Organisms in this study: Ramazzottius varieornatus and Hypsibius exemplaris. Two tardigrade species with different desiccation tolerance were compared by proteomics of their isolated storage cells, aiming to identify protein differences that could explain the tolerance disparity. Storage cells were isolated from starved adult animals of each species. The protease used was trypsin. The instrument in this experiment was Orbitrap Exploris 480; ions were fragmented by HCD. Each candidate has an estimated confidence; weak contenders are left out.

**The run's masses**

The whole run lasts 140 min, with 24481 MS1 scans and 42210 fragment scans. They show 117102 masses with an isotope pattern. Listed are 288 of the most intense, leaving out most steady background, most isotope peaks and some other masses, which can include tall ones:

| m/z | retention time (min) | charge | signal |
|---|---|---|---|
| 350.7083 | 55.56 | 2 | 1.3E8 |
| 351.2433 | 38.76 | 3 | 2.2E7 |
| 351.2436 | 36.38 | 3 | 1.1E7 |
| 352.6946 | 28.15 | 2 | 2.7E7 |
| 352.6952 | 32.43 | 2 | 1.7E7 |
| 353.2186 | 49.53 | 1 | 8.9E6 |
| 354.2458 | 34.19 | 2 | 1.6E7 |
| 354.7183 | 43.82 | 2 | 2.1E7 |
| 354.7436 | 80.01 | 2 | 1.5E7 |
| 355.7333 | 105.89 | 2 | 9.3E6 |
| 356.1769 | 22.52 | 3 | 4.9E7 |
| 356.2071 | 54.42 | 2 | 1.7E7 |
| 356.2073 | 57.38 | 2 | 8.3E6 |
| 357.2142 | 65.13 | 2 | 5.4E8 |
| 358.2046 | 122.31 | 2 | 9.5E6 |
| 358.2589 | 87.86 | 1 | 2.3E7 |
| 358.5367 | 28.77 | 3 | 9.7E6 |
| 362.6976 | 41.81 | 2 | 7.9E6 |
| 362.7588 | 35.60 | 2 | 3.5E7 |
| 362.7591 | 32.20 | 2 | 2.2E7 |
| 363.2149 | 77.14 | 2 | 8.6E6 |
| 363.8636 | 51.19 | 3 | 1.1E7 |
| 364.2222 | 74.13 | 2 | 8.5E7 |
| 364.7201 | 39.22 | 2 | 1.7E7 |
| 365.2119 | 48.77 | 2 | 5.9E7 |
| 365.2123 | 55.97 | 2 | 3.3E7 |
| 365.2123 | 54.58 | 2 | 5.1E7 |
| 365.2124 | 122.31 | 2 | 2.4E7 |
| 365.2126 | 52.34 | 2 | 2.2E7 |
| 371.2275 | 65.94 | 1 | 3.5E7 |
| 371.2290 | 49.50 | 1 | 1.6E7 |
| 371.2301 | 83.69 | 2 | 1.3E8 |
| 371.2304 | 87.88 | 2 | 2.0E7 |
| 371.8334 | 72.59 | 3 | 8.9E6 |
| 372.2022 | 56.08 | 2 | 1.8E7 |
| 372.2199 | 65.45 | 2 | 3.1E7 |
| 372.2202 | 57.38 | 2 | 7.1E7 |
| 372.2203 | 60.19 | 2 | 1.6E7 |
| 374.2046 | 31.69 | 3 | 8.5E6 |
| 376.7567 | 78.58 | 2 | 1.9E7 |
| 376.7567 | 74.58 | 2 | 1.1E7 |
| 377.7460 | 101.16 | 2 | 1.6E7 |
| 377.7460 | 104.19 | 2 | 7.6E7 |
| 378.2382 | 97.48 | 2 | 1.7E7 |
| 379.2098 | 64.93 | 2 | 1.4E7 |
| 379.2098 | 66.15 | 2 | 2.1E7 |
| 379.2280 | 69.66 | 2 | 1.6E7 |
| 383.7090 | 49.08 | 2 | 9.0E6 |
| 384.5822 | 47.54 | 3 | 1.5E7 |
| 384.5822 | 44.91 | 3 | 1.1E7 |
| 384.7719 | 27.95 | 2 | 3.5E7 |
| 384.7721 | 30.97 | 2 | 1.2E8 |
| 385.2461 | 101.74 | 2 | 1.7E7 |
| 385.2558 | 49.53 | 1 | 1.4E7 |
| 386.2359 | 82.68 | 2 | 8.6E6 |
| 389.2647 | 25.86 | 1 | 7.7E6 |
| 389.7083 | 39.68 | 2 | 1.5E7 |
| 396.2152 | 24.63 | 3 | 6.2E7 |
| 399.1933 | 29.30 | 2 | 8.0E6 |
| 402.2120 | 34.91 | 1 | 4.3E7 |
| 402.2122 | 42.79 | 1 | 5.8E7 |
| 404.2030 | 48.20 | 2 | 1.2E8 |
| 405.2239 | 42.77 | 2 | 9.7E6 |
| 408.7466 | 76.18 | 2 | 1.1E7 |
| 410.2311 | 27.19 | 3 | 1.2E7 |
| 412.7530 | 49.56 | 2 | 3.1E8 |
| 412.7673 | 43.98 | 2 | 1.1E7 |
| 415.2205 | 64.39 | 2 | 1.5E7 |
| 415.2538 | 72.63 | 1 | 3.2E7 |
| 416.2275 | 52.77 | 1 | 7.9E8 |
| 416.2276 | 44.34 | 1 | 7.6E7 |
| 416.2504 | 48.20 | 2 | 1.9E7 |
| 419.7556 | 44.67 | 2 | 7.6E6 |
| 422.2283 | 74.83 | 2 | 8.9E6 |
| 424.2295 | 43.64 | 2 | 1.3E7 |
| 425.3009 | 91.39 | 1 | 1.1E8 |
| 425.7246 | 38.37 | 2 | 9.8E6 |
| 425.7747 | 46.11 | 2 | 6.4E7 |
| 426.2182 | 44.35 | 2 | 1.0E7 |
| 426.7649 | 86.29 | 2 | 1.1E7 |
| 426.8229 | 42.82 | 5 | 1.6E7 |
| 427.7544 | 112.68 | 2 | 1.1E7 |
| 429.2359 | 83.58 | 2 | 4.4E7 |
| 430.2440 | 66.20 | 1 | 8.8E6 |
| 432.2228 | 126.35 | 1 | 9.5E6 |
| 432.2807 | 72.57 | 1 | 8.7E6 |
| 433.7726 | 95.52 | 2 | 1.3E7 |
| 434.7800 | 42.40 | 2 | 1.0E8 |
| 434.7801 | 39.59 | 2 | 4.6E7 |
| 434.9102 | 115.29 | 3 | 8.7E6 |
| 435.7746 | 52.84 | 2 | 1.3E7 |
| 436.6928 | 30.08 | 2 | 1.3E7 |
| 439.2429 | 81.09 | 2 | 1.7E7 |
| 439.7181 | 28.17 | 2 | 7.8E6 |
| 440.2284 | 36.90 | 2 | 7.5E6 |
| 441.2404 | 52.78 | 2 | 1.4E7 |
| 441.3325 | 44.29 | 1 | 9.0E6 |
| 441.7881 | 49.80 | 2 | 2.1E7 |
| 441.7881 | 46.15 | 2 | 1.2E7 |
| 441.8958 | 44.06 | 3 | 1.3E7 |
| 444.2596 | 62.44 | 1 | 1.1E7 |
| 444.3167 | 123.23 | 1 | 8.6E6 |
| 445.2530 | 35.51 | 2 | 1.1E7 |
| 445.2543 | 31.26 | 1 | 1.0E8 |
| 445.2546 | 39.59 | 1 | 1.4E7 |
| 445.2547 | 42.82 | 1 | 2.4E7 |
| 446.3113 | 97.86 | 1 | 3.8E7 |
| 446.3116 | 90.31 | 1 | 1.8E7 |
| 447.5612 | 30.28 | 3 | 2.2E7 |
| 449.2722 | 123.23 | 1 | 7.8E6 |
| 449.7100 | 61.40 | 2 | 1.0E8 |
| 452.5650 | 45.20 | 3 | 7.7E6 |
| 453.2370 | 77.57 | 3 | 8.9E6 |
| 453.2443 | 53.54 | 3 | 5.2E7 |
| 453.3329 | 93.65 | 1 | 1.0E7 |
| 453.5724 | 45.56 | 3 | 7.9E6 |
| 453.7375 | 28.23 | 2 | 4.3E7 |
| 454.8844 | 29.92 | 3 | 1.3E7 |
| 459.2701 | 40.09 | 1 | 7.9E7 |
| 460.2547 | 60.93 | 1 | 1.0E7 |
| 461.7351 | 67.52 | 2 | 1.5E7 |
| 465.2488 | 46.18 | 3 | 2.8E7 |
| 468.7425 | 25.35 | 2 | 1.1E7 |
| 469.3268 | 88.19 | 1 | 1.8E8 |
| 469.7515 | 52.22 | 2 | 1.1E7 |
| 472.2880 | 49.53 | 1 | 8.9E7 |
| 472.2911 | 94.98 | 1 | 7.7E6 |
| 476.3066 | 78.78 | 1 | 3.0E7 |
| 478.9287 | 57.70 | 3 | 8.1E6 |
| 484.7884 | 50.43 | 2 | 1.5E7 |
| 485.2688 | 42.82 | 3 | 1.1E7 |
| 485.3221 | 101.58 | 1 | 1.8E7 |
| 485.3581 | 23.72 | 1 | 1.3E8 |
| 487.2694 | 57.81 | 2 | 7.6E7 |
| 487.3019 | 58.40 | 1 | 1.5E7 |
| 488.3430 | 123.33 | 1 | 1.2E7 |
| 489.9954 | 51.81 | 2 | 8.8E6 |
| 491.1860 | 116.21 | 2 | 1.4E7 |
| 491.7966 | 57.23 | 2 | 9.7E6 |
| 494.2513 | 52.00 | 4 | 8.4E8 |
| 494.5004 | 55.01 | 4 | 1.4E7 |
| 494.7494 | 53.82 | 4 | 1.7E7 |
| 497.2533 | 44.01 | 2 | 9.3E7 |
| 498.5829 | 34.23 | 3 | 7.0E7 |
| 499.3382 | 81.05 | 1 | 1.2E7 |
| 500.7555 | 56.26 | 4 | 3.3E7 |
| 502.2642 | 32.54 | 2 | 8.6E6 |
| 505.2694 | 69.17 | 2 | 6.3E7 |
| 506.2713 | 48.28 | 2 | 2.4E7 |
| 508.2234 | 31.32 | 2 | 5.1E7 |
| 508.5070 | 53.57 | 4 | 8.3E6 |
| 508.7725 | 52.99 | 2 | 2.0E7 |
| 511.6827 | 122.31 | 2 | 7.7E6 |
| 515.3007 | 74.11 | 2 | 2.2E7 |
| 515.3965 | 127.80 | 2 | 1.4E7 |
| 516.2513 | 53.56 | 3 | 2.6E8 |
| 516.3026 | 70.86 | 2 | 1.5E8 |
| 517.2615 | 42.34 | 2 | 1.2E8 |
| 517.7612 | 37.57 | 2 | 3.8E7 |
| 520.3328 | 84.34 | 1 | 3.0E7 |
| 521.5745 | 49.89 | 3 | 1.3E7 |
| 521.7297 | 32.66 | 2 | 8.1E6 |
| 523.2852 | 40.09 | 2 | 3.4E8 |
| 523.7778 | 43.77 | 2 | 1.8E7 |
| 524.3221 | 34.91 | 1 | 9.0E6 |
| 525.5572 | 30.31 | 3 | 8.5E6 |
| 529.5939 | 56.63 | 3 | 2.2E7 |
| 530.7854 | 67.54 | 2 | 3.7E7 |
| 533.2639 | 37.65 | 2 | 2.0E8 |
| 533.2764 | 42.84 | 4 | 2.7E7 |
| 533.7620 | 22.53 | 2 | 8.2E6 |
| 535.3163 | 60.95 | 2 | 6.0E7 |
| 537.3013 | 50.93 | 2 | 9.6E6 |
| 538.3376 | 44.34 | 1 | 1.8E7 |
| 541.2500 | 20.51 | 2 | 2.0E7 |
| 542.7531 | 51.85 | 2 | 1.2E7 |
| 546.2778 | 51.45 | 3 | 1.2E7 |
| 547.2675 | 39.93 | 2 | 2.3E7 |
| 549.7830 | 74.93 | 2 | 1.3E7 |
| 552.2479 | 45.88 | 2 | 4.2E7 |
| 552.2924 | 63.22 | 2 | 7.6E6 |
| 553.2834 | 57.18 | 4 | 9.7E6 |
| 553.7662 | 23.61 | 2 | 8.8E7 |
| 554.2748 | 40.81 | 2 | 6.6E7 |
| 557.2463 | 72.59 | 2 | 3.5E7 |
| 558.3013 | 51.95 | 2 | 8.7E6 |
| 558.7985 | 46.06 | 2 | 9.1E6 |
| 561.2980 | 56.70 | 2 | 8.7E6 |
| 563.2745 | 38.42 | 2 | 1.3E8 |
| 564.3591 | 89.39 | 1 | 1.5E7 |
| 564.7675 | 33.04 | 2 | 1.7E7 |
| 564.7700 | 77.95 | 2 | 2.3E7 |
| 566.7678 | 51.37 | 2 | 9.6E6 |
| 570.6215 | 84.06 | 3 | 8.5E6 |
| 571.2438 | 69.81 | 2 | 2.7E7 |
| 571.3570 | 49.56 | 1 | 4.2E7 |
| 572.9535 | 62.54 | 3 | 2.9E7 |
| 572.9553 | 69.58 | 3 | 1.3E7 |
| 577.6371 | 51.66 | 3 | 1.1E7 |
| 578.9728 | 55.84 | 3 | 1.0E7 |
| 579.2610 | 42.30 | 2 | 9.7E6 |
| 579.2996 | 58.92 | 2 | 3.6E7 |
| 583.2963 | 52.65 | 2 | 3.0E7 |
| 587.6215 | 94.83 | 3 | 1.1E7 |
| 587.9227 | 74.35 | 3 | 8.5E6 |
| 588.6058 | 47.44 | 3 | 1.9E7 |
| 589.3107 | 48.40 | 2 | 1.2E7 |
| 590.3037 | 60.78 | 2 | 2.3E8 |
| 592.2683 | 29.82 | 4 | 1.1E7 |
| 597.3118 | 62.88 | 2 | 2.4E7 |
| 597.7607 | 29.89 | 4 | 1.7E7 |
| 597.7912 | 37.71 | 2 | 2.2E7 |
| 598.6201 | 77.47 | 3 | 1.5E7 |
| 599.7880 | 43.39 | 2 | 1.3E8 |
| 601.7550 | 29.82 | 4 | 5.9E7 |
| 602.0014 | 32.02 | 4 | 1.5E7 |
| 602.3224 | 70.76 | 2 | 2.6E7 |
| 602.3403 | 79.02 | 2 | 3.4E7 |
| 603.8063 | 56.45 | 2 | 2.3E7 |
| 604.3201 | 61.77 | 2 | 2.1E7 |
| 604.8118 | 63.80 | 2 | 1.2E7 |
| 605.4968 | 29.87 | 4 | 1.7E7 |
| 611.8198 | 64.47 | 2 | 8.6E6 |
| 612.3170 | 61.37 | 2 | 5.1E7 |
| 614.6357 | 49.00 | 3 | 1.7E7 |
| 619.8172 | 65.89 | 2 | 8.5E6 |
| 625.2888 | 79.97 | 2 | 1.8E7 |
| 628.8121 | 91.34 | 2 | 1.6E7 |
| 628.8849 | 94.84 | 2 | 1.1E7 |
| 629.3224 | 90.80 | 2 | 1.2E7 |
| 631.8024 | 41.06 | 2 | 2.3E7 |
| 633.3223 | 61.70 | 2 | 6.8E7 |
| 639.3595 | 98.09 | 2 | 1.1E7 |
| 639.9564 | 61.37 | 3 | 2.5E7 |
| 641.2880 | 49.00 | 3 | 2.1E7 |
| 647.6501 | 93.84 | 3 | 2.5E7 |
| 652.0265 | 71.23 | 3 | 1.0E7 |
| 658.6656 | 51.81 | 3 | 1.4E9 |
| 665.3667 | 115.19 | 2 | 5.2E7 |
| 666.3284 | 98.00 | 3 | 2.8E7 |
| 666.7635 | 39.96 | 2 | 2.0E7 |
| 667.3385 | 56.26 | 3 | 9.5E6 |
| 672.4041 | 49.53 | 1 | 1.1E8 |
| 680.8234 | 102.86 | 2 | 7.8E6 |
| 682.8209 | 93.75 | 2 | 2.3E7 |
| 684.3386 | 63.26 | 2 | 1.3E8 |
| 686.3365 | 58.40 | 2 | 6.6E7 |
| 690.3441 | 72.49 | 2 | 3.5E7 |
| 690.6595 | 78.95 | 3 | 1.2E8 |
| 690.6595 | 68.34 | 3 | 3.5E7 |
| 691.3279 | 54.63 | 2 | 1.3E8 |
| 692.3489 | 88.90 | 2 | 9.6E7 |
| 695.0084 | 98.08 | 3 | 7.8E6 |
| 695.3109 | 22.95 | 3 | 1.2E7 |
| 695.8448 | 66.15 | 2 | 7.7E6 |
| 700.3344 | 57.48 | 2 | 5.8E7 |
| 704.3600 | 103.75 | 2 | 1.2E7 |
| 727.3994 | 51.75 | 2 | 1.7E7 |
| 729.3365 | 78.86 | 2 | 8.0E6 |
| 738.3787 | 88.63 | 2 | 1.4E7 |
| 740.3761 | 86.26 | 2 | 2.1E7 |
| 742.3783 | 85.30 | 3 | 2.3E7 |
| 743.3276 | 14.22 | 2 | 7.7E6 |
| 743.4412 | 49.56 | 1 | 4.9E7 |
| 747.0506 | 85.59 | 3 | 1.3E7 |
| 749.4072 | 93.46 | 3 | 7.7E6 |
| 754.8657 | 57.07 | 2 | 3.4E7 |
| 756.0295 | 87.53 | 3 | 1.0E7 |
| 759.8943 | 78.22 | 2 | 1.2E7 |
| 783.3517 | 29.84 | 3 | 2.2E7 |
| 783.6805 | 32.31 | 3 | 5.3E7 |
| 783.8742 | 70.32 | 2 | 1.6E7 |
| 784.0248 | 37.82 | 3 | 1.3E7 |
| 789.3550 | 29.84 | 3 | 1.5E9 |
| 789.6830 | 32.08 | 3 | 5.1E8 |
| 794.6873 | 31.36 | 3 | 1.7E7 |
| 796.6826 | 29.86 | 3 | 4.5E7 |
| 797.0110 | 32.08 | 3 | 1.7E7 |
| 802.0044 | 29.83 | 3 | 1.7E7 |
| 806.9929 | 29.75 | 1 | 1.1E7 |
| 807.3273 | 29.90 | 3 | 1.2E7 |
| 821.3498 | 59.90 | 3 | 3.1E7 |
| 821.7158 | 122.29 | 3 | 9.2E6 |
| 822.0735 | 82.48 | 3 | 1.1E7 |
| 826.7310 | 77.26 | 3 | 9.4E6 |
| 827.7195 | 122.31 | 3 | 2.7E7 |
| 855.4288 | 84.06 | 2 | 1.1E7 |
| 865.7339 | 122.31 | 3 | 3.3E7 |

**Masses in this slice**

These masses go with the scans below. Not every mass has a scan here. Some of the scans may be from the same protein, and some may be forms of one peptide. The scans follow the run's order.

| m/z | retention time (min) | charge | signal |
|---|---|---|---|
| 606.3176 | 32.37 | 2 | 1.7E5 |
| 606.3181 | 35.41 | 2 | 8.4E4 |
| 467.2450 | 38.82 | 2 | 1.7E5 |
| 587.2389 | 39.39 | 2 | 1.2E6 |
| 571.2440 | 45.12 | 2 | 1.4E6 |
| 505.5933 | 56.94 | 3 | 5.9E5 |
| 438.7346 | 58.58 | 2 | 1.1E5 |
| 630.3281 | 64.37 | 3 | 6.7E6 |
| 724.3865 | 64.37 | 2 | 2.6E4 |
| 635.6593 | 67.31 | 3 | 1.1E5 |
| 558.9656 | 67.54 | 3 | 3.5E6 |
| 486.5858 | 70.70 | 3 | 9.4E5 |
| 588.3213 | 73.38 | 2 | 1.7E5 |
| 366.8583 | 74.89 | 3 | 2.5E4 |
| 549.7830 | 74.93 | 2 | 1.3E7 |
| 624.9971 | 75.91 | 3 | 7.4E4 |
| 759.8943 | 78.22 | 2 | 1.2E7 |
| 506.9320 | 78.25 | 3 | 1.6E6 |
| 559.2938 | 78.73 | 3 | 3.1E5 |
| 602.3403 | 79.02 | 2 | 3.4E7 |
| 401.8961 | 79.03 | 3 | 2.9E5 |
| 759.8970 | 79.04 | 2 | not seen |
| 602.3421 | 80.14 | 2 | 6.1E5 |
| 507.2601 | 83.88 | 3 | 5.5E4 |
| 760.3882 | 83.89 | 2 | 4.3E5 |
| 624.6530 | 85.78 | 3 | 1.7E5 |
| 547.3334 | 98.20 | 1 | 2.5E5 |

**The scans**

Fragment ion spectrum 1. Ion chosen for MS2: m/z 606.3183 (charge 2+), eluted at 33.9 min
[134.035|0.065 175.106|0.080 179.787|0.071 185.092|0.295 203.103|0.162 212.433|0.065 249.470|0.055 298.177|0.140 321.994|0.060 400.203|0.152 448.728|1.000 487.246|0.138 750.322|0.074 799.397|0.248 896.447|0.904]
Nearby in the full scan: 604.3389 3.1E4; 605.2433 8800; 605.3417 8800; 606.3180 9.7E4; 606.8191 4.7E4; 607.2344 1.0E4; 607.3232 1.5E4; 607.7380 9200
Peak assignments: 487.246 = y4, 799.397 = y7, 400.203 = y7 2+, 896.447 = y8, 448.728 = y8 2+, 203.103 = b2, 185.092 = b2-H2O, 298.177 = b3-H2O, 175.106 = a2
Putative peptide: TTIPPNTPQDK (highly likely)
From: Vitellogenin-6 (BV898_04117, A0A1W0X3L9)

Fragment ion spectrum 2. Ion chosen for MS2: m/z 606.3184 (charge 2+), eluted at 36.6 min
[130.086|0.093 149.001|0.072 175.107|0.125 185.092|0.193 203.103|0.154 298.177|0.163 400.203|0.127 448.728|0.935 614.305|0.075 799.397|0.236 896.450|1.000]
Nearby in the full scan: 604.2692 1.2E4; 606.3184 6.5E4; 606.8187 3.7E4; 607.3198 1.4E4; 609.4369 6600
The same precursor as scan 1, but 3 min later. The peaks in common include scan 1's b2, y7, y7 2+, y8 and y8 2+.
Peak assignments: 799.397 = y7, 400.203 = y7 2+, 896.450 = y8, 448.728 = y8 2+, 203.103 = b2, 130.086 = y1-NH3, 185.092 = b2-H2O, 298.177 = b3-H2O, 175.107 = a2
Putative peptide: TTIPPNTPQDK (highly likely)
From: Vitellogenin-6 (BV898_04117, A0A1W0X3L9)

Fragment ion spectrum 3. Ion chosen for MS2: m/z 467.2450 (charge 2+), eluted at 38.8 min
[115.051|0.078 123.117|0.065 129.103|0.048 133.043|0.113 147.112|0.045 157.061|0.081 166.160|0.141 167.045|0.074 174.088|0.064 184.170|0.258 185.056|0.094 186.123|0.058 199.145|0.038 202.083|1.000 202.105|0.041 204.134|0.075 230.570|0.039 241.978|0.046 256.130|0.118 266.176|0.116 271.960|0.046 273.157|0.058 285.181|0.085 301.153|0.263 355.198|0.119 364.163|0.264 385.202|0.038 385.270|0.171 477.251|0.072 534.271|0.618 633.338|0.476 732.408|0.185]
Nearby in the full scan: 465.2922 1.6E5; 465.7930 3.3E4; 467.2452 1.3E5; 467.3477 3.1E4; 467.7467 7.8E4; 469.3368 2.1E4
Peak assignments: 147.112 = y1, 204.134 = y2, 364.163 = y3, 477.251 = y4, 534.271 = y5, 633.338 = y6, 732.408 = y7, 202.083 = b2, 301.153 = b3, 129.103 = y1-H2O, 186.123 = y2-H2O, 185.056 = b2-NH3, 174.088 = a2, 273.157 = a3, 199.145 = int. VV, 133.043 = C(cam) immonium
Putative peptide: SNVVGLC[Carbamidomethyl]GK (almost certain)
From: Vitellogenin-6 (BV898_04117, A0A1W0X3L9)

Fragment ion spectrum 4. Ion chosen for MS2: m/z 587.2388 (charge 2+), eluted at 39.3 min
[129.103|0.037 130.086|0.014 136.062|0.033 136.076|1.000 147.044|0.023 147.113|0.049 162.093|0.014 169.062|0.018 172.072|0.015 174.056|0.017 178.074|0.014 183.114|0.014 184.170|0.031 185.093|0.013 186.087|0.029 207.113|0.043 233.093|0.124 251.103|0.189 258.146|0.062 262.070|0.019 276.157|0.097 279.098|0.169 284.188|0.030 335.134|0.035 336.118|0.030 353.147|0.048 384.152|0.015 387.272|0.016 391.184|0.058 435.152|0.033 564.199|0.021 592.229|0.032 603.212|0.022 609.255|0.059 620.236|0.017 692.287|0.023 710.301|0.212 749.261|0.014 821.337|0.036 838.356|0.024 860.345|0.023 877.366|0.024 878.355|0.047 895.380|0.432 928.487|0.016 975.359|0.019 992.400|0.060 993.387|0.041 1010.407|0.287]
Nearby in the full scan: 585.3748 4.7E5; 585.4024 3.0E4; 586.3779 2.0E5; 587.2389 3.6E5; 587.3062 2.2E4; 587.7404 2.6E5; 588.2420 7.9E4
Peak assignments: 147.113 = y1, 276.157 = y2, 391.184 = y3, 609.255 = y4, 710.301 = y5, 838.356 = y6, 895.380 = y7, 1010.407 = y8, 279.098 = b2, 336.118 = b3, 129.103 = y1-H2O, 130.086 = y1-NH3, 258.146 = y2-H2O, 592.229 = y4-NH3, 692.287 = y5-H2O, 821.337 = y6-NH3, 877.366 = y7-H2O, 878.355 = y7-NH3, 992.400 = y8-H2O, 993.387 = y8-NH3, 251.103 = a2, 186.087 = int. GQ, 435.152 = int. TW[Dioxidation]D, 136.076 = Y immonium
Putative peptide: YDGQTW[Dioxidation]DEK (highly likely)
From: Vitellogenin-6 (BV898_04117, A0A1W0X3L9)

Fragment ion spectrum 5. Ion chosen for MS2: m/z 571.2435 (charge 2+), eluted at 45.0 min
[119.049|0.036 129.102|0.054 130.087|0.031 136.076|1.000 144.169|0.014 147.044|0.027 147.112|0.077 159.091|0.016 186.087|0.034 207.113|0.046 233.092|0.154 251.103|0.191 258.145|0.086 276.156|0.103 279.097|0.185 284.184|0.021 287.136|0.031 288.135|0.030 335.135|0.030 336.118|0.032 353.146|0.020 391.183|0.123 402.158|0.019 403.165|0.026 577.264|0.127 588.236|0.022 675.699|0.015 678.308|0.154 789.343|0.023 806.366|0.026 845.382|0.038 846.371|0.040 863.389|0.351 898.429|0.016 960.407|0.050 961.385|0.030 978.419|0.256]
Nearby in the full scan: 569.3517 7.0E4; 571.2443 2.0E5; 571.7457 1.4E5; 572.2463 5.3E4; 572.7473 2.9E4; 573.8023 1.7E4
Against scan 4, the neutral mass is about 31.99 Da lighter. Recurring here: that scan's b2, b3, y1, y2 and y3. Shifted by that mass: scan 4's y4 to 577.264, y5 to 678.308, y6 to 806.366, y7 to 863.389, y8 to 978.419.
Peak assignments: 147.112 = y1, 276.156 = y2, 391.183 = y3, 577.264 = y4, 678.308 = y5, 806.366 = y6, 863.389 = y7, 978.419 = y8, 279.097 = b2, 336.118 = b3, 129.102 = y1-H2O, 130.087 = y1-NH3, 258.145 = y2-H2O, 789.343 = y6-NH3, 845.382 = y7-H2O, 846.371 = y7-NH3, 960.407 = y8-H2O, 961.385 = y8-NH3, 251.103 = a2, 186.087 = int. GQ, 287.136 = int. GQT, 288.135 = int. TW, 136.076 = Y immonium, 159.091 = W immonium
Putative peptide: YDGQTWDEK (almost certain)
From: Vitellogenin-6 (BV898_04117, A0A1W0X3L9)

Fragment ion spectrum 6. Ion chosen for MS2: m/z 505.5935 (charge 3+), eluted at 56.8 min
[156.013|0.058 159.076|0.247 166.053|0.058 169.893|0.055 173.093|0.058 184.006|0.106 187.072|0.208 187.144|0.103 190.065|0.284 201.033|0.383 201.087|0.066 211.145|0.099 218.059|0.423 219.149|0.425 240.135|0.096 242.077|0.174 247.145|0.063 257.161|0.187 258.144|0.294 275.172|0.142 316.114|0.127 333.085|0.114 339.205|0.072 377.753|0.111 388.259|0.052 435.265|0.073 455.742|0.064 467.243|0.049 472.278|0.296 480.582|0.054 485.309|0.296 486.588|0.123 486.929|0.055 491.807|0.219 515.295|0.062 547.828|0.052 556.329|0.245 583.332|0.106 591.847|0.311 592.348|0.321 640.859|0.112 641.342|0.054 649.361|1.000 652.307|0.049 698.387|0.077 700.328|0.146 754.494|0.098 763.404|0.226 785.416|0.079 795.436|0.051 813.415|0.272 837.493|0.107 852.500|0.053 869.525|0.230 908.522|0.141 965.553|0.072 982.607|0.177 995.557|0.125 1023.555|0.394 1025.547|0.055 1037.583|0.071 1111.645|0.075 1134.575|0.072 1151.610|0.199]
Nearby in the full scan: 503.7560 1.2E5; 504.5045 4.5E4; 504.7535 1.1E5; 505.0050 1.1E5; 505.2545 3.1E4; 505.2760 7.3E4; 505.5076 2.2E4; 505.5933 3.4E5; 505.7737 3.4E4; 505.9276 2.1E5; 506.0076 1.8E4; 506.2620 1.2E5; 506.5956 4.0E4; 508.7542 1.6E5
Peak assignments: 275.172 = y2, 388.259 = y3, 485.309 = y4, 754.494 = y6, 377.753 = y6 2+, 869.525 = y7, 435.265 = y7 2+, 982.607 = y8, 491.807 = y8 2+, 1111.645 = y9, 556.329 = y9 2+, 591.847 = y10 2+, 649.361 = y11 2+, 486.588 = y12 3+, 218.059 = b2, 333.085 = b3, 257.161 = y2-H2O, 258.144 = y2-NH3, 852.500 = y7-NH3, 583.332 = y10-NH3 2+, 190.065 = a2, 159.076 = int. DA-CO, 173.093 = int. AE-CO, 187.072 = int. DA, 201.087 = int. AE, 211.145 = int. IP, 316.114 = int. DAE, 339.205 = int. PLQ, 592.348 = y10 2+ M+1
Putative peptide: GC[Carbamidomethyl]DAEIDRIPLQK (almost certain)
From: Vitellogenin-6 (BV898_04117, A0A1W0X3L9)

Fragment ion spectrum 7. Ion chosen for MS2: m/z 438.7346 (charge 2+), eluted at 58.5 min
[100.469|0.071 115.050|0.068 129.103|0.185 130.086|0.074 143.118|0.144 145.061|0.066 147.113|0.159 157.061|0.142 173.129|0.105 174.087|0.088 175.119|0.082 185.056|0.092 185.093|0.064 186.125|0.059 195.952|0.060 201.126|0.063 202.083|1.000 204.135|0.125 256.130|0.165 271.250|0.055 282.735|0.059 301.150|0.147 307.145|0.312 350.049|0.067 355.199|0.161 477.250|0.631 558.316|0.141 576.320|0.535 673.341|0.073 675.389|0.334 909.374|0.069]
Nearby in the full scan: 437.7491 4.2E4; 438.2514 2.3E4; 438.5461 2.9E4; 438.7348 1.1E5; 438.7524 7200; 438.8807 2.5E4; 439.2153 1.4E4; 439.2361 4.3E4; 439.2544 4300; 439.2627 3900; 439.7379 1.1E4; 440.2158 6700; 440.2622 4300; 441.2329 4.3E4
Relative to scan 3, this peptide measures about 57.02 Da lighter. Recurring here: that scan's b2, b3, y1 and y2. Moved by the same mass: scan 3's y3 to 307.145, y5 to 477.250, y6 to 576.320, y7 to 675.389.
Peak assignments: 147.113 = y1, 204.135 = y2, 307.145 = y3, 477.250 = y5, 576.320 = y6, 675.389 = y7, 202.083 = b2, 301.150 = b3, 673.341 = b7, 129.103 = y1-H2O, 130.086 = y1-NH3, 186.125 = y2-H2O, 185.056 = b2-NH3, 174.087 = a2
Putative peptide: SNVVGLCGK (almost certain)
From: Vitellogenin-6 (BV898_04117, A0A1W0X3L9)

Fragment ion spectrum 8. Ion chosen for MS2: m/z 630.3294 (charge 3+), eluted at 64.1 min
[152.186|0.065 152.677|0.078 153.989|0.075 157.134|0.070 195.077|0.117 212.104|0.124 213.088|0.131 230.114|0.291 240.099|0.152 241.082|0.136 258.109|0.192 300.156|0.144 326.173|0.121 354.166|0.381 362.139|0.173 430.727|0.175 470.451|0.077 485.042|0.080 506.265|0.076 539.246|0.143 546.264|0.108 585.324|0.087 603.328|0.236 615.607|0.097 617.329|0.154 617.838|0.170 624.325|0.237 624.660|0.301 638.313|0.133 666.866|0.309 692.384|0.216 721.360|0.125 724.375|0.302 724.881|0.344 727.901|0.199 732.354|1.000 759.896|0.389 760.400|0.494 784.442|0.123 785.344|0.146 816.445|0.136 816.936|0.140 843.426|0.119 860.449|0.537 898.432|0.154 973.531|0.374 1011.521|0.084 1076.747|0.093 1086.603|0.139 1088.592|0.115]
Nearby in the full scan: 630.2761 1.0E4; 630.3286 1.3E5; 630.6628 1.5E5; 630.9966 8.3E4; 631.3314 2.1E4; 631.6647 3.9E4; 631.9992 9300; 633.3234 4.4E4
Peak assignments: 506.265 = y5, 732.354 = y7, 860.449 = y8, 430.727 = y8 2+, 973.531 = y9, 1086.603 = y10, 617.329 = y11 2+, 666.866 = y12 2+, 724.375 = y13 2+, 759.896 = y14 2+, 816.445 = y15 2+, 258.109 = b2, 843.426 = y8-NH3, 727.901 = y14-CH4SO 2+, 784.442 = y15-CH4SO 2+, 240.099 = b2-H2O, 241.082 = b2-NH3, 354.166 = b3-NH3, 539.246 = b5-H2O, 638.313 = b6-H2O, 785.344 = b7-H2O, 898.432 = b8-H2O, 1011.521 = b9-H2O, 230.114 = a2, 624.325 = parent-H2O 3+, 624.660 = parent-NH3 3+, 300.156 = int. LAD, 362.139 = int. DVM[Oxidation], 724.881 = y13 2+ M+1, 760.400 = y14 2+ M+1
Putative peptide: QELADVM[Oxidation]LIKPETSGNK (almost certain)
From: Vitellogenin-6 (BV898_04117, A0A1W0X3L9)

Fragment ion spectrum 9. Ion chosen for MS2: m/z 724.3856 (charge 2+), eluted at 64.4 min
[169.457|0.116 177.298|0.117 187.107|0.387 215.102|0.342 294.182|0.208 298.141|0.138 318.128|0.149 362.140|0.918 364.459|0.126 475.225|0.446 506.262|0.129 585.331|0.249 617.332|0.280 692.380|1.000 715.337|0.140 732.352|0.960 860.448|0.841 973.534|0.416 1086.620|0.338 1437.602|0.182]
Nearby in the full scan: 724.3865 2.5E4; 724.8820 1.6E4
Against scan 8, the neutral mass is about 441.21 Da lighter. The two peak together, so the shorter may have broken off the longer in the ion source. Shared peaks include that scan's y5, y7, y8, y9, y10 and y11 2+.
Peak assignments: 506.262 = y5, 732.352 = y7, 860.448 = y8, 973.534 = y9, 1086.620 = y10, 617.332 = y11 2+, 215.102 = b2, 362.140 = b3, 475.225 = b4, 715.337 = y7-NH3, 585.331 = y11-CH4SO 2+, 298.141 = b3-CH4SO, 187.107 = a2, 692.380 = parent-CH4SO 2+, 318.128 = int. ETS
Putative peptide: DVM[Oxidation]LIKPETSGNK (highly likely)
From: Vitellogenin-6 (BV898_04117, A0A1W0X3L9)

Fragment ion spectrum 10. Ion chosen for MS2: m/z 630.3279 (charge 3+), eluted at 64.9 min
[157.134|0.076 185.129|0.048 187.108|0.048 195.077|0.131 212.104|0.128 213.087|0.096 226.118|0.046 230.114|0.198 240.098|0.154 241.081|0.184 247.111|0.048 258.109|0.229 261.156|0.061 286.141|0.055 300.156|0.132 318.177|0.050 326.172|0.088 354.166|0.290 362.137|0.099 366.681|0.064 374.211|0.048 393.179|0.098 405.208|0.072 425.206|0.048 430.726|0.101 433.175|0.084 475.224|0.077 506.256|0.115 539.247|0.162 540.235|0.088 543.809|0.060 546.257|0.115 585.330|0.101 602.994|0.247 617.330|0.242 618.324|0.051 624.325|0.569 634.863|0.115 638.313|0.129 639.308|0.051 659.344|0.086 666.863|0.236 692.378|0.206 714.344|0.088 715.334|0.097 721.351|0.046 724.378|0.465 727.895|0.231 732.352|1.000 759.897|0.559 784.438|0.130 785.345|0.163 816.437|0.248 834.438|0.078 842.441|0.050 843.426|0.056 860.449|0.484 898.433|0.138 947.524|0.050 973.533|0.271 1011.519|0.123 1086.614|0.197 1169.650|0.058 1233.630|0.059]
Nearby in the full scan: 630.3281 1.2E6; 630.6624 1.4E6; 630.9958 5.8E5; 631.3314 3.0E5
The same precursor as scan 8. The peaks in common include that scan's y8 2+, y9, y10, y11 2+, y12 2+, y13 2+, y14 2+ and y15 2+.
Peak assignments: 261.156 = y2, 318.177 = y3, 405.208 = y4, 506.256 = y5, 732.352 = y7, 366.681 = y7 2+, 860.449 = y8, 430.726 = y8 2+, 973.533 = y9, 1086.614 = y10, 543.809 = y10 2+, 617.330 = y11 2+, 666.863 = y12 2+, 724.378 = y13 2+, 759.897 = y14 2+, 816.437 = y15 2+, 258.109 = b2, 714.344 = y7-H2O, 715.334 = y7-NH3, 842.441 = y8-H2O, 843.426 = y8-NH3, 1169.650 = y11-CH4SO, 585.330 = y11-CH4SO 2+, 634.863 = y12-CH4SO 2+, 692.378 = y13-CH4SO 2+, 727.895 = y14-CH4SO 2+, 784.438 = y15-CH4SO 2+, 240.098 = b2-H2O, 241.081 = b2-NH3, 354.166 = b3-NH3, 425.206 = b4-NH3, 539.247 = b5-H2O, 540.235 = b5-NH3, 638.313 = b6-H2O, 785.345 = b7-H2O, 898.433 = b8-H2O, 1011.519 = b9-H2O, 230.114 = a2, 624.325 = parent-H2O 3+, 157.134 = int. LA-CO, 185.129 = int. LA, 247.111 = int. VM[Oxidation], 286.141 = int. ADV, 300.156 = int. LAD, 362.137 = int. DVM[Oxidation], 374.211 = int. M[Oxidation]LI, 433.175 = int. ADVM[Oxidation], 475.224 = int. DVM[Oxidation]L
Putative peptide: QELADVM[Oxidation]LIKPETSGNK (almost certain)
From: Vitellogenin-6 (BV898_04117, A0A1W0X3L9)

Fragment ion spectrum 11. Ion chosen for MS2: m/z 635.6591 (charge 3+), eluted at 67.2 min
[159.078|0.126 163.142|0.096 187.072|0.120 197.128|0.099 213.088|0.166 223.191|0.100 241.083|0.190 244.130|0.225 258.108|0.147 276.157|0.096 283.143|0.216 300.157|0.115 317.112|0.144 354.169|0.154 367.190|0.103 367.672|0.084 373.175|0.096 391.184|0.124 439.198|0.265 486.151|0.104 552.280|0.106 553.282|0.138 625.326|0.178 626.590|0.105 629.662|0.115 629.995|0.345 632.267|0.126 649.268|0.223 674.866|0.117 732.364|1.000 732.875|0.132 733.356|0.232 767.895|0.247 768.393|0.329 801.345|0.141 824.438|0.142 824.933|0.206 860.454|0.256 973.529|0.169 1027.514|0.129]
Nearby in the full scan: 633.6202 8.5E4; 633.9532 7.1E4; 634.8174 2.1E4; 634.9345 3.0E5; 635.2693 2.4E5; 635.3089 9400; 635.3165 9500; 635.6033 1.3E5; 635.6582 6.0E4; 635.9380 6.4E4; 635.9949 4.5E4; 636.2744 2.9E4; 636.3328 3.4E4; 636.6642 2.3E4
Peak assignments: 732.364 = y7, 860.454 = y8, 973.529 = y9, 625.326 = y11 2+, 674.866 = y12 2+, 767.895 = y14 2+, 824.438 = y15 2+, 258.108 = b2, 244.130 = y2-NH3, 241.083 = b2-NH3, 354.169 = b3-NH3, 801.345 = b7-H2O, 1027.514 = b9-H2O, 629.662 = parent-H2O 3+, 629.995 = parent-NH3 3+, 159.078 = int. AD-CO, 187.072 = int. AD, 300.157 = int. LAD, 768.393 = y14 2+ M+1, 824.933 = y15 2+ M+1
Putative peptide: QELADVM[Dioxidation]LIKPETSGNK (about even)
From: Vitellogenin-6 (BV898_04117, A0A1W0X3L9), if the peptide is right

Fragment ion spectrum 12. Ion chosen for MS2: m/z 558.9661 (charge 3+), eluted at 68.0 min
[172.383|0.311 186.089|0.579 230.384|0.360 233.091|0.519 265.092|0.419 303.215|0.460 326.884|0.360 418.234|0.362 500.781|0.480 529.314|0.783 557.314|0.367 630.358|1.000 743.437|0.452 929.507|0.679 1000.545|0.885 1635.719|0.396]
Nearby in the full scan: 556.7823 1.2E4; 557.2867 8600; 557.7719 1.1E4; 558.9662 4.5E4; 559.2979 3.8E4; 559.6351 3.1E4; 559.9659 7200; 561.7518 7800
Peak assignments: 303.215 = y2, 529.314 = y4, 630.358 = y5, 743.437 = y6, 929.507 = y8, 1000.545 = y9, 500.781 = y9 2+, 557.314 = y10 2+, 186.089 = int. GQ
Putative peptide: YNGQVLADALTPEKR (almost certain)
From: Vitellogenin-6 (BV898_04117, A0A1W0X3L9)

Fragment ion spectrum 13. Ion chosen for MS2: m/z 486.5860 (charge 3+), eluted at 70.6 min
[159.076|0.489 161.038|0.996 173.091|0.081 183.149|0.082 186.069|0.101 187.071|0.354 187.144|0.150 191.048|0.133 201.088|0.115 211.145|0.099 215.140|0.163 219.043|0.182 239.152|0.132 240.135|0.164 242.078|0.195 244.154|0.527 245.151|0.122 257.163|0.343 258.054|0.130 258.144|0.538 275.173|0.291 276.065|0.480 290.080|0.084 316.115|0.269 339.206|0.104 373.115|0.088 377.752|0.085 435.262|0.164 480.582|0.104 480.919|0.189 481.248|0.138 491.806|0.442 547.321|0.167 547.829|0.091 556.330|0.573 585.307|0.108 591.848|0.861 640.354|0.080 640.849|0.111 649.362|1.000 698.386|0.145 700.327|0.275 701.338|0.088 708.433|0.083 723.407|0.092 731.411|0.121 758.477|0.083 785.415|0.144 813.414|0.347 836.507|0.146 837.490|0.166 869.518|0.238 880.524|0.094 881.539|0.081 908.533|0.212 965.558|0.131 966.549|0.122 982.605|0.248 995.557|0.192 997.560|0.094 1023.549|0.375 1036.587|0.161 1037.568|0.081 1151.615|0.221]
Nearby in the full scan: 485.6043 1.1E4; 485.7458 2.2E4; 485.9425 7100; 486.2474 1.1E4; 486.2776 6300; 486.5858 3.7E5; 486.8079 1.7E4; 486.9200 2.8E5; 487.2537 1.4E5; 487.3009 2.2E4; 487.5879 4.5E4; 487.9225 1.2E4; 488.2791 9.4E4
Against scan 6, this peptide measures about 57.02 Da lighter. Shared peaks include scan 6's y6 2+, y7, y7 2+, y8, y8 2+, y9 2+, y10 2+ and y11 2+. Shifted by that mass: that scan's b3 to 276.065 (b2 here).
Peak assignments: 275.173 = y2, 377.752 = y6 2+, 869.518 = y7, 435.262 = y7 2+, 982.605 = y8, 491.806 = y8 2+, 556.330 = y9 2+, 591.848 = y10 2+, 649.362 = y11 2+, 276.065 = b2, 257.163 = y2-H2O, 258.144 = y2-NH3, 547.321 = y9-H2O 2+, 640.354 = y11-H2O 2+, 640.849 = y11-NH3 2+, 258.054 = b2-H2O, 480.582 = parent-H2O 3+, 316.115 = int. DAE, 339.206 = int. PLQ
Putative peptide: C[Carbamidomethyl]DAEIDRIPLQK (almost certain)
From: Vitellogenin-6 (BV898_04117, A0A1W0X3L9)

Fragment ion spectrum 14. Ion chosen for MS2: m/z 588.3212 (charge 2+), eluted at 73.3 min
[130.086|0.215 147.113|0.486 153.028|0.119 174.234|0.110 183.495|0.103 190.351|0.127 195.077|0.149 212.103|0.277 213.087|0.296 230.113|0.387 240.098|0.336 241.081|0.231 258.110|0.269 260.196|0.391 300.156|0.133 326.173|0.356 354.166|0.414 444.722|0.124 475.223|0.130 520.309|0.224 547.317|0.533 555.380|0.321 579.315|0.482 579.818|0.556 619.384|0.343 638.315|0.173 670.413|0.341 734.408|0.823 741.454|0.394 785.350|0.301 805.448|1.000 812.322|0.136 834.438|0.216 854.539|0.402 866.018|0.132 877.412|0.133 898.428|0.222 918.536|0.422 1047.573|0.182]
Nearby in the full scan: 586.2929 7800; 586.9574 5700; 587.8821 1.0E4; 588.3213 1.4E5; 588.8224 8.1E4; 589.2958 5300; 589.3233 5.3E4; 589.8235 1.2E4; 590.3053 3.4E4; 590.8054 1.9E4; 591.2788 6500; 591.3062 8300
Relative to scan 10, this peptide measures about 713.33 Da lighter. Recurring here: that scan's b2. Shifted by that mass: that scan's y8 to 147.113 (y1 here), y9 to 260.196 (y2 here).
Peak assignments: 147.113 = y1, 260.196 = y2, 520.309 = y4, 619.384 = y5, 734.408 = y6, 805.448 = y7, 918.536 = y8, 1047.573 = y9, 258.110 = b2, 130.086 = y1-NH3, 670.413 = y6-CH4SO, 741.454 = y7-CH4SO, 854.539 = y8-CH4SO, 240.098 = b2-H2O, 241.081 = b2-NH3, 354.166 = b3-NH3, 638.315 = b6-H2O, 785.350 = b7-H2O, 898.428 = b8-H2O, 230.113 = a2, 579.315 = parent-H2O 2+, 300.156 = int. LAD, 475.223 = int. DVM[Oxidation]L, 579.818 = parent-H2O 2+ M+1
Putative peptide: QELADVM[Oxidation]LIK (almost certain)
From: Vitellogenin-6 (BV898_04117, A0A1W0X3L9)

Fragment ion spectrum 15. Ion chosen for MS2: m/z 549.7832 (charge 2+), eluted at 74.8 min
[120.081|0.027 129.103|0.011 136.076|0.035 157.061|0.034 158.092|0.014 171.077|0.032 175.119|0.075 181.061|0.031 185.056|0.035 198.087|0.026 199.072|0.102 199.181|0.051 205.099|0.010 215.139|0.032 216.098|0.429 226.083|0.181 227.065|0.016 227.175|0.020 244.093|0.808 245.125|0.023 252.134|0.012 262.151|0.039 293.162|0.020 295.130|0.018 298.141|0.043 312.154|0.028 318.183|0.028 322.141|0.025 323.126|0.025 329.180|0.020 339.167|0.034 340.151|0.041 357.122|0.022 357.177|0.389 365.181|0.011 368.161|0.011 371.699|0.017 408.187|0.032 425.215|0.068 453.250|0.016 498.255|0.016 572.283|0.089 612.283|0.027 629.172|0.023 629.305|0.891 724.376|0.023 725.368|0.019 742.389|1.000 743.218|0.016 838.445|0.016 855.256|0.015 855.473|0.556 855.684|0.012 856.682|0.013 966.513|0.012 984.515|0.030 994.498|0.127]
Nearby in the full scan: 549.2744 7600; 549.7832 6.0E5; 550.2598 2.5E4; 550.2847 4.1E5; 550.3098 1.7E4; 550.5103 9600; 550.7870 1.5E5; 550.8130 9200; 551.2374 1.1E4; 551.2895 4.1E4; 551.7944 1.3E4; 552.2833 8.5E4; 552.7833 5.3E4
Peak assignments: 175.119 = y1, 262.151 = y2, 425.215 = y3, 572.283 = y4, 629.305 = y5, 742.389 = y6, 371.699 = y6 2+, 855.473 = y7, 984.515 = y8, 244.093 = b2, 357.177 = b3, 158.092 = y1-NH3, 245.125 = y2-NH3, 408.187 = y3-NH3, 612.283 = y5-NH3, 724.376 = y6-H2O, 725.368 = y6-NH3, 838.445 = y7-NH3, 966.513 = y8-H2O, 226.083 = b2-H2O, 227.065 = b2-NH3, 339.167 = b3-H2O, 340.151 = b3-NH3, 216.098 = a2, 329.180 = a3, 199.181 = int. II-CO, 205.099 = int. GF, 227.175 = int. II, 318.183 = int. IGF, 368.161 = int. GFY, 120.081 = F immonium, 136.076 = Y immonium
Putative peptide: NEIIGFYSR (almost certain)
From: Vitellogenin-6 (BV898_04117, A0A1W0X3L9)

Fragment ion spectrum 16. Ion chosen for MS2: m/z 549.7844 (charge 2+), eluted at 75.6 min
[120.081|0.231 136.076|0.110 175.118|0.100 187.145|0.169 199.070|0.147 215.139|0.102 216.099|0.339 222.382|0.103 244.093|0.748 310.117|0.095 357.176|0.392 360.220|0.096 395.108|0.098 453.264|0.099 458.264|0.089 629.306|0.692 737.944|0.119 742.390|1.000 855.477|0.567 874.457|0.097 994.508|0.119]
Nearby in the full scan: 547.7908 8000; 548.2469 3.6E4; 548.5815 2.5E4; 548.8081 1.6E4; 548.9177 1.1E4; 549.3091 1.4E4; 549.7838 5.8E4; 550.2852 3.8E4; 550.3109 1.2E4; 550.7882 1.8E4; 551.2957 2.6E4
Same precursor as scan 15. The peaks in common include that scan's b2, b3, y1, y5, y6 and y7.
Peak assignments: 175.118 = y1, 629.306 = y5, 742.390 = y6, 855.477 = y7, 244.093 = b2, 357.176 = b3, 216.099 = a2, 120.081 = F immonium, 136.076 = Y immonium
Putative peptide: NEIIGFYSR (almost certain)
From: Vitellogenin-6 (BV898_04117, A0A1W0X3L9)

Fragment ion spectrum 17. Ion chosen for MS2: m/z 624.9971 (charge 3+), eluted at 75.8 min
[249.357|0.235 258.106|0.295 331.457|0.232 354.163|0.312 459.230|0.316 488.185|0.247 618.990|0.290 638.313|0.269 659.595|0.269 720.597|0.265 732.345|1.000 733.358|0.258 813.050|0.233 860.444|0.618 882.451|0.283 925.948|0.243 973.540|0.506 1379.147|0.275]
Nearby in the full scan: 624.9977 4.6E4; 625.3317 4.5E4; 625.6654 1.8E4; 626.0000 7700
Relative to scan 10, the neutral mass is about 15.99 Da lighter. Recurring here: scan 10's b2, y7, y8 and y9.
Peak assignments: 732.345 = y7, 860.444 = y8, 973.540 = y9, 258.106 = b2, 354.163 = b3-NH3, 638.313 = b6-H2O, 882.451 = b8-H2O, 618.990 = parent-H2O 3+, 459.230 = int. DVML
Putative peptide: QELADVMLIKPETSGNK (highly likely)
From: Vitellogenin-6 (BV898_04117, A0A1W0X3L9)

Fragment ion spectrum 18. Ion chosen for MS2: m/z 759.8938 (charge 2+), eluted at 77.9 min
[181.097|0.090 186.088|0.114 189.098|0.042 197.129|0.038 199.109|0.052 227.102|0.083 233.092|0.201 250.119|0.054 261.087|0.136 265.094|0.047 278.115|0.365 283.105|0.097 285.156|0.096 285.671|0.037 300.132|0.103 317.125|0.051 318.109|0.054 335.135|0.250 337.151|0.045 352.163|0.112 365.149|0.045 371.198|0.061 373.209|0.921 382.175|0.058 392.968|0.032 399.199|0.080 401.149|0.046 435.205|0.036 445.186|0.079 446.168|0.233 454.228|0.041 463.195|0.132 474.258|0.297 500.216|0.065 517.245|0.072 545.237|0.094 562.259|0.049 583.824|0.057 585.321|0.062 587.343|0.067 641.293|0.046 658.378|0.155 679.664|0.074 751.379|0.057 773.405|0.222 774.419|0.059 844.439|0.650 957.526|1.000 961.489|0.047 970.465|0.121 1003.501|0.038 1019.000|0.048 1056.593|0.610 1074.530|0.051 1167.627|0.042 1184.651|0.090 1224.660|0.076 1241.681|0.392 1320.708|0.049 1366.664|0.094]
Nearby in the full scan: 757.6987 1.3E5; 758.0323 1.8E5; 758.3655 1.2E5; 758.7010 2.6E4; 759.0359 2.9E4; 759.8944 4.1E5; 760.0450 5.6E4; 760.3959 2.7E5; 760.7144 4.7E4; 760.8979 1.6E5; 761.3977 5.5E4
Against scan 12, the neutral mass is about 156.10 Da lighter. Shifted by that mass: scan 12's y4 to 373.209 (y3 here), y5 to 474.258 (y4 here), y6 to 587.343 (y5 here), y8 to 773.405 (y7 here), y9 to 844.439 (y8 here).
Peak assignments: 373.209 = y3, 474.258 = y4, 587.343 = y5, 658.378 = y6, 773.405 = y7, 844.439 = y8, 957.526 = y9, 1056.593 = y10, 1184.651 = y11, 1241.681 = y12, 278.115 = b2, 335.135 = b3, 463.195 = b4, 562.259 = b5, 1167.627 = y11-NH3, 583.824 = y11-H2O 2+, 1224.660 = y12-NH3, 261.087 = b2-NH3, 317.125 = b3-H2O, 318.109 = b3-NH3, 445.186 = b4-H2O, 446.168 = b4-NH3, 545.237 = b5-NH3, 250.119 = a2, 751.379 = parent-NH3 2+, 181.097 = int. TP-H2O, 186.088 = int. GQ, 199.109 = int. TP, 227.102 = int. PE, 285.156 = int. GQV, 300.132 = int. NGQ, 399.199 = int. NGQV
Putative peptide: YNGQVLADALTPEK (almost certain)
From: Vitellogenin-6 (BV898_04117, A0A1W0X3L9)

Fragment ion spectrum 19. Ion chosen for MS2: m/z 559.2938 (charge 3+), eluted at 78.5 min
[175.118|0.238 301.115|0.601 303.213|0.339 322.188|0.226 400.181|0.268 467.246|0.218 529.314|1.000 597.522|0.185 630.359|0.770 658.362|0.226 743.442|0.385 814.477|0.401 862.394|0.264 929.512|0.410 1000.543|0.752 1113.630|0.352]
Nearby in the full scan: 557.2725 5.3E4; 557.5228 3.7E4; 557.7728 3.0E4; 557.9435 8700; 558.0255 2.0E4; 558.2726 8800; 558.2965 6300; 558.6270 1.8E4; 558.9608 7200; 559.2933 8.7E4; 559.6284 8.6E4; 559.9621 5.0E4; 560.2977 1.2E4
Relative to scan 12, the neutral mass is about 0.98 Da heavier. Recurring here: that scan's y2, y4, y5, y6, y8 and y9.
Peak assignments: 175.118 = y1, 303.213 = y2, 529.314 = y4, 630.359 = y5, 743.442 = y6, 814.477 = y7, 929.512 = y8, 1000.543 = y9, 1113.630 = y10, 862.394 = b8, 301.115 = int. N[Deamidated]GQ, 400.181 = int. N[Deamidated]GQV
Putative peptide: YN[Deamidated]GQVLADALTPEKR (highly likely)
From: Vitellogenin-6 (BV898_04117, A0A1W0X3L9)

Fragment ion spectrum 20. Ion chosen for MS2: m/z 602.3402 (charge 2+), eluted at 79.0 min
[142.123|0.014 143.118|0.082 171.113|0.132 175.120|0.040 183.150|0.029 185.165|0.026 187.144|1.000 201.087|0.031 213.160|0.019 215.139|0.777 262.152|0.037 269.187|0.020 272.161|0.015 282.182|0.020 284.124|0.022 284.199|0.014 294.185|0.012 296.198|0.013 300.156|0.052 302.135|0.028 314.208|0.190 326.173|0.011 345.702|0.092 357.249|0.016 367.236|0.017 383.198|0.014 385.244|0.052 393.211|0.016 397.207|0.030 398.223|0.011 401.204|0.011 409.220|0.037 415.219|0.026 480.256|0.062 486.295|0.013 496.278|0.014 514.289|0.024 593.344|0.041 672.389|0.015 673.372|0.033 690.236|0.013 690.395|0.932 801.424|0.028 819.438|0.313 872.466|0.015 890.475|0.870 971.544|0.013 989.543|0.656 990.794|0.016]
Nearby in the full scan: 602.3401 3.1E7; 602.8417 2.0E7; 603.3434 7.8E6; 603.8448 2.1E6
Peak assignments: 175.120 = y1, 262.152 = y2, 409.220 = y3, 480.256 = y4, 593.344 = y5, 690.395 = y6, 345.702 = y6 2+, 819.438 = y7, 890.475 = y8, 989.543 = y9, 215.139 = b2, 314.208 = b3, 385.244 = b4, 514.289 = b5, 672.389 = y6-H2O, 673.372 = y6-NH3, 801.424 = y7-H2O, 872.466 = y8-H2O, 296.198 = b3-H2O, 367.236 = b4-H2O, 496.278 = b5-H2O, 187.144 = a2, 357.249 = a4, 486.295 = a5, 143.118 = int. VA-CO, 171.113 = int. VA, 185.165 = int. LV-CO, 201.087 = int. AE, 213.160 = int. LV, 282.182 = int. PIA, 284.199 = int. LVA, 300.156 = int. VAE, 397.207 = int. VAEP
Putative peptide: TLVAEPIAFSR (almost certain)
From: Vitellogenin-6 (BV898_04117, A0A1W0X3L9)

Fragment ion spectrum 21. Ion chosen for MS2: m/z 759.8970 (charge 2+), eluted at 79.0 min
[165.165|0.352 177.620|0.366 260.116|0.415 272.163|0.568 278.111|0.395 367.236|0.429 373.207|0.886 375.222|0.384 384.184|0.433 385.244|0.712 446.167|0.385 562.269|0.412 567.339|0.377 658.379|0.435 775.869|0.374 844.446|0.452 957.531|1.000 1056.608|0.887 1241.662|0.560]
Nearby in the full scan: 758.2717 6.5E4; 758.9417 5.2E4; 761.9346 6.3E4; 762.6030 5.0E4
Same precursor as scan 18. Shared peaks include that scan's b2, b5, y3, y6, y8, y9, y10 and y12.
Peak assignments: 373.207 = y3, 658.379 = y6, 844.446 = y8, 957.531 = y9, 1056.608 = y10, 1241.662 = y12, 278.111 = b2, 562.269 = b5, 446.167 = b4-NH3
Putative peptide: YNGQVLADALTPEK (highly likely)
From: Vitellogenin-6 (BV898_04117, A0A1W0X3L9)

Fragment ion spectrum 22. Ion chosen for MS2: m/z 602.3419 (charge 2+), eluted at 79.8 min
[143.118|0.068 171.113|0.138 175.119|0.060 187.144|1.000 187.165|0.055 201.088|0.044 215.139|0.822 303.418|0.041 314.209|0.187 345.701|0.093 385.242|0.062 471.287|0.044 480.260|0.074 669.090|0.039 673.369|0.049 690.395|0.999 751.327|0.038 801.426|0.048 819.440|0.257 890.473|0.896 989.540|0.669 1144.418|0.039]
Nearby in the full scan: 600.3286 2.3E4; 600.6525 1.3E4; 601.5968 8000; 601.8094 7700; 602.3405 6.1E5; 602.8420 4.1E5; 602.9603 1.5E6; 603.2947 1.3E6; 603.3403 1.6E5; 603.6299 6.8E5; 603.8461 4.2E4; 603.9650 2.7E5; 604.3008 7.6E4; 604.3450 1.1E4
The same precursor as scan 20. The peaks in common include scan 20's b4, y1, y4, y6, y6 2+, y7, y8 and y9.
Peak assignments: 175.119 = y1, 480.260 = y4, 690.395 = y6, 345.701 = y6 2+, 819.440 = y7, 890.473 = y8, 989.540 = y9, 215.139 = b2, 314.209 = b3, 385.242 = b4, 673.369 = y6-NH3, 801.426 = y7-H2O, 187.144 = a2, 143.118 = int. VA-CO, 171.113 = int. VA, 201.088 = int. AE
Putative peptide: TLVAEPIAFSR (almost certain)
From: Vitellogenin-6 (BV898_04117, A0A1W0X3L9)

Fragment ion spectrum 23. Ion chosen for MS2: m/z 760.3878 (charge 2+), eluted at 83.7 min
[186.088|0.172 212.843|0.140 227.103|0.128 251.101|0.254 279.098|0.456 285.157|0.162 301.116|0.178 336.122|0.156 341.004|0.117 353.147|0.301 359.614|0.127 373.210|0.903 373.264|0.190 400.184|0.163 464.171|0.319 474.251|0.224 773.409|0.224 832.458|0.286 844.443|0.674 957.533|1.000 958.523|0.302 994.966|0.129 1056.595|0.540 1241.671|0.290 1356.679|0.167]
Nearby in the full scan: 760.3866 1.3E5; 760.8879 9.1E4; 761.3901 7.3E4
Against scan 21, the neutral mass is about 0.98 Da heavier. Recurring here: scan 21's y3, y8, y9, y10 and y12. Moved by the same mass: scan 21's b2 to 279.098.
Peak assignments: 373.210 = y3, 474.251 = y4, 773.409 = y7, 844.443 = y8, 957.533 = y9, 1056.595 = y10, 1241.671 = y12, 1356.679 = y13, 279.098 = b2, 336.122 = b3, 464.171 = b4, 251.101 = a2, 186.088 = int. GQ, 227.103 = int. PE, 285.157 = int. GQV, 301.116 = int. N[Deamidated]GQ, 400.184 = int. N[Deamidated]GQV
Putative peptide: YN[Deamidated]GQVLADALTPEK (highly likely)
From: Vitellogenin-6 (BV898_04117, A0A1W0X3L9)

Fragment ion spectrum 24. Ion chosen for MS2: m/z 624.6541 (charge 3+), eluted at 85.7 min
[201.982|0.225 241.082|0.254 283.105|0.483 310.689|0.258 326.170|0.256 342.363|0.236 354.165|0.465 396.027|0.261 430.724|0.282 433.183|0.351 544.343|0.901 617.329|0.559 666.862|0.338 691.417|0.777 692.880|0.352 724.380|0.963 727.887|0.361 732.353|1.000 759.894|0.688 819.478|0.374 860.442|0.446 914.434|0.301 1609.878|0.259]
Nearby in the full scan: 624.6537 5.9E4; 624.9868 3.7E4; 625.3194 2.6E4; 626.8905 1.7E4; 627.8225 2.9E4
Against scan 10, this peptide measures about 17.02 Da lighter. The peaks in common include that scan's y7, y8, y8 2+, y11 2+, y12 2+, y13 2+ and y14 2+. Shifted by that mass: scan 10's b2 to 241.082.
Peak assignments: 732.353 = y7, 860.442 = y8, 430.724 = y8 2+, 617.329 = y11 2+, 666.862 = y12 2+, 724.380 = y13 2+, 759.894 = y14 2+, 241.082 = b2, 354.165 = b3, 326.170 = a3
Putative peptide: [Gln->pyro-Glu]-QELADVM[Oxidation]LIKPETSGNK (highly likely)
From: Vitellogenin-6 (BV898_04117, A0A1W0X3L9)

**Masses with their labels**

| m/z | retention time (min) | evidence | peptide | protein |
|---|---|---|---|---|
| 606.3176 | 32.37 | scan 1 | TTIPPNTPQDK | Vitellogenin-6 (A0A1W0X3L9) |
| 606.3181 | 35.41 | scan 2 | TTIPPNTPQDK | Vitellogenin-6 (A0A1W0X3L9) |
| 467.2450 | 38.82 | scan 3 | SNVVGLC[Carbamidomethyl]GK | Vitellogenin-6 (A0A1W0X3L9) |
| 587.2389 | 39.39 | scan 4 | YDGQTW[Dioxidation]DEK | Vitellogenin-6 (A0A1W0X3L9) |
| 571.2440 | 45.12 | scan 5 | YDGQTWDEK | Vitellogenin-6 (A0A1W0X3L9) |
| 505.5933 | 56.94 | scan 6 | GC[Carbamidomethyl]DAEIDRIPLQK | Vitellogenin-6 (A0A1W0X3L9) |
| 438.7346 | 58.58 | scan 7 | SNVVGLCGK | Vitellogenin-6 (A0A1W0X3L9) |
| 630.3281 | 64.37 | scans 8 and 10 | QELADVM[Oxidation]LIKPETSGNK | Vitellogenin-6 (A0A1W0X3L9) |
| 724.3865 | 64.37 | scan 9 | DVM[Oxidation]LIKPETSGNK | Vitellogenin-6 (A0A1W0X3L9) |
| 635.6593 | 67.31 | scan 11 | QELADVM[Dioxidation]LIKPETSGNK (only a guess) | Vitellogenin-6 (A0A1W0X3L9), if the peptide is right |
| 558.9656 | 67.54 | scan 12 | YNGQVLADALTPEKR | Vitellogenin-6 (A0A1W0X3L9) |
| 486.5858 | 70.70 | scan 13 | C[Carbamidomethyl]DAEIDRIPLQK | Vitellogenin-6 (A0A1W0X3L9) |
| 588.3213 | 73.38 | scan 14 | QELADVM[Oxidation]LIK | Vitellogenin-6 (A0A1W0X3L9) |
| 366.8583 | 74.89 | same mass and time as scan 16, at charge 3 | NEIIGFYSR | Vitellogenin-6 (A0A1W0X3L9) |
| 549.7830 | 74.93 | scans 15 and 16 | NEIIGFYSR | Vitellogenin-6 (A0A1W0X3L9) |
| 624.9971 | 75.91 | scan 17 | QELADVMLIKPETSGNK | Vitellogenin-6 (A0A1W0X3L9) |
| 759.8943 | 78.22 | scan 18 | YNGQVLADALTPEK | Vitellogenin-6 (A0A1W0X3L9) |
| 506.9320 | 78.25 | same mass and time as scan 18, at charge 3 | YNGQVLADALTPEK | Vitellogenin-6 (A0A1W0X3L9) |
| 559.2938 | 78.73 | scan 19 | YN[Deamidated]GQVLADALTPEKR | Vitellogenin-6 (A0A1W0X3L9) |
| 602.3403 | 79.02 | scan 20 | TLVAEPIAFSR | Vitellogenin-6 (A0A1W0X3L9) |
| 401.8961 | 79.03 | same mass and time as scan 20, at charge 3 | TLVAEPIAFSR | Vitellogenin-6 (A0A1W0X3L9) |
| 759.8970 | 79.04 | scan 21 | YNGQVLADALTPEK | Vitellogenin-6 (A0A1W0X3L9) |
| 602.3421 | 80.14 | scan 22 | TLVAEPIAFSR | Vitellogenin-6 (A0A1W0X3L9) |
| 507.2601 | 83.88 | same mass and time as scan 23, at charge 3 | YN[Deamidated]GQVLADALTPEK | Vitellogenin-6 (A0A1W0X3L9) |
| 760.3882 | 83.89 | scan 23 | YN[Deamidated]GQVLADALTPEK | Vitellogenin-6 (A0A1W0X3L9) |
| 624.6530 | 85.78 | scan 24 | [Gln->pyro-Glu]-QELADVM[Oxidation]LIKPETSGNK | Vitellogenin-6 (A0A1W0X3L9) |
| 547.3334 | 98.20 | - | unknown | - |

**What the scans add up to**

- Scans 1, 2, 3, 4, 5, 6, 7, 8, 9, 10, 12, 13, 14, 15, 16, 17, 18, 19, 20, 21, 22, 23 and 24: 12 peptides of Vitellogenin-6 (BV898_04117, A0A1W0X3L9). These scans cover residues 1688-1739, 1762-1779, 1785-1795 and 1803-1815 of its 1824 residues. Scan 11 may belong here too.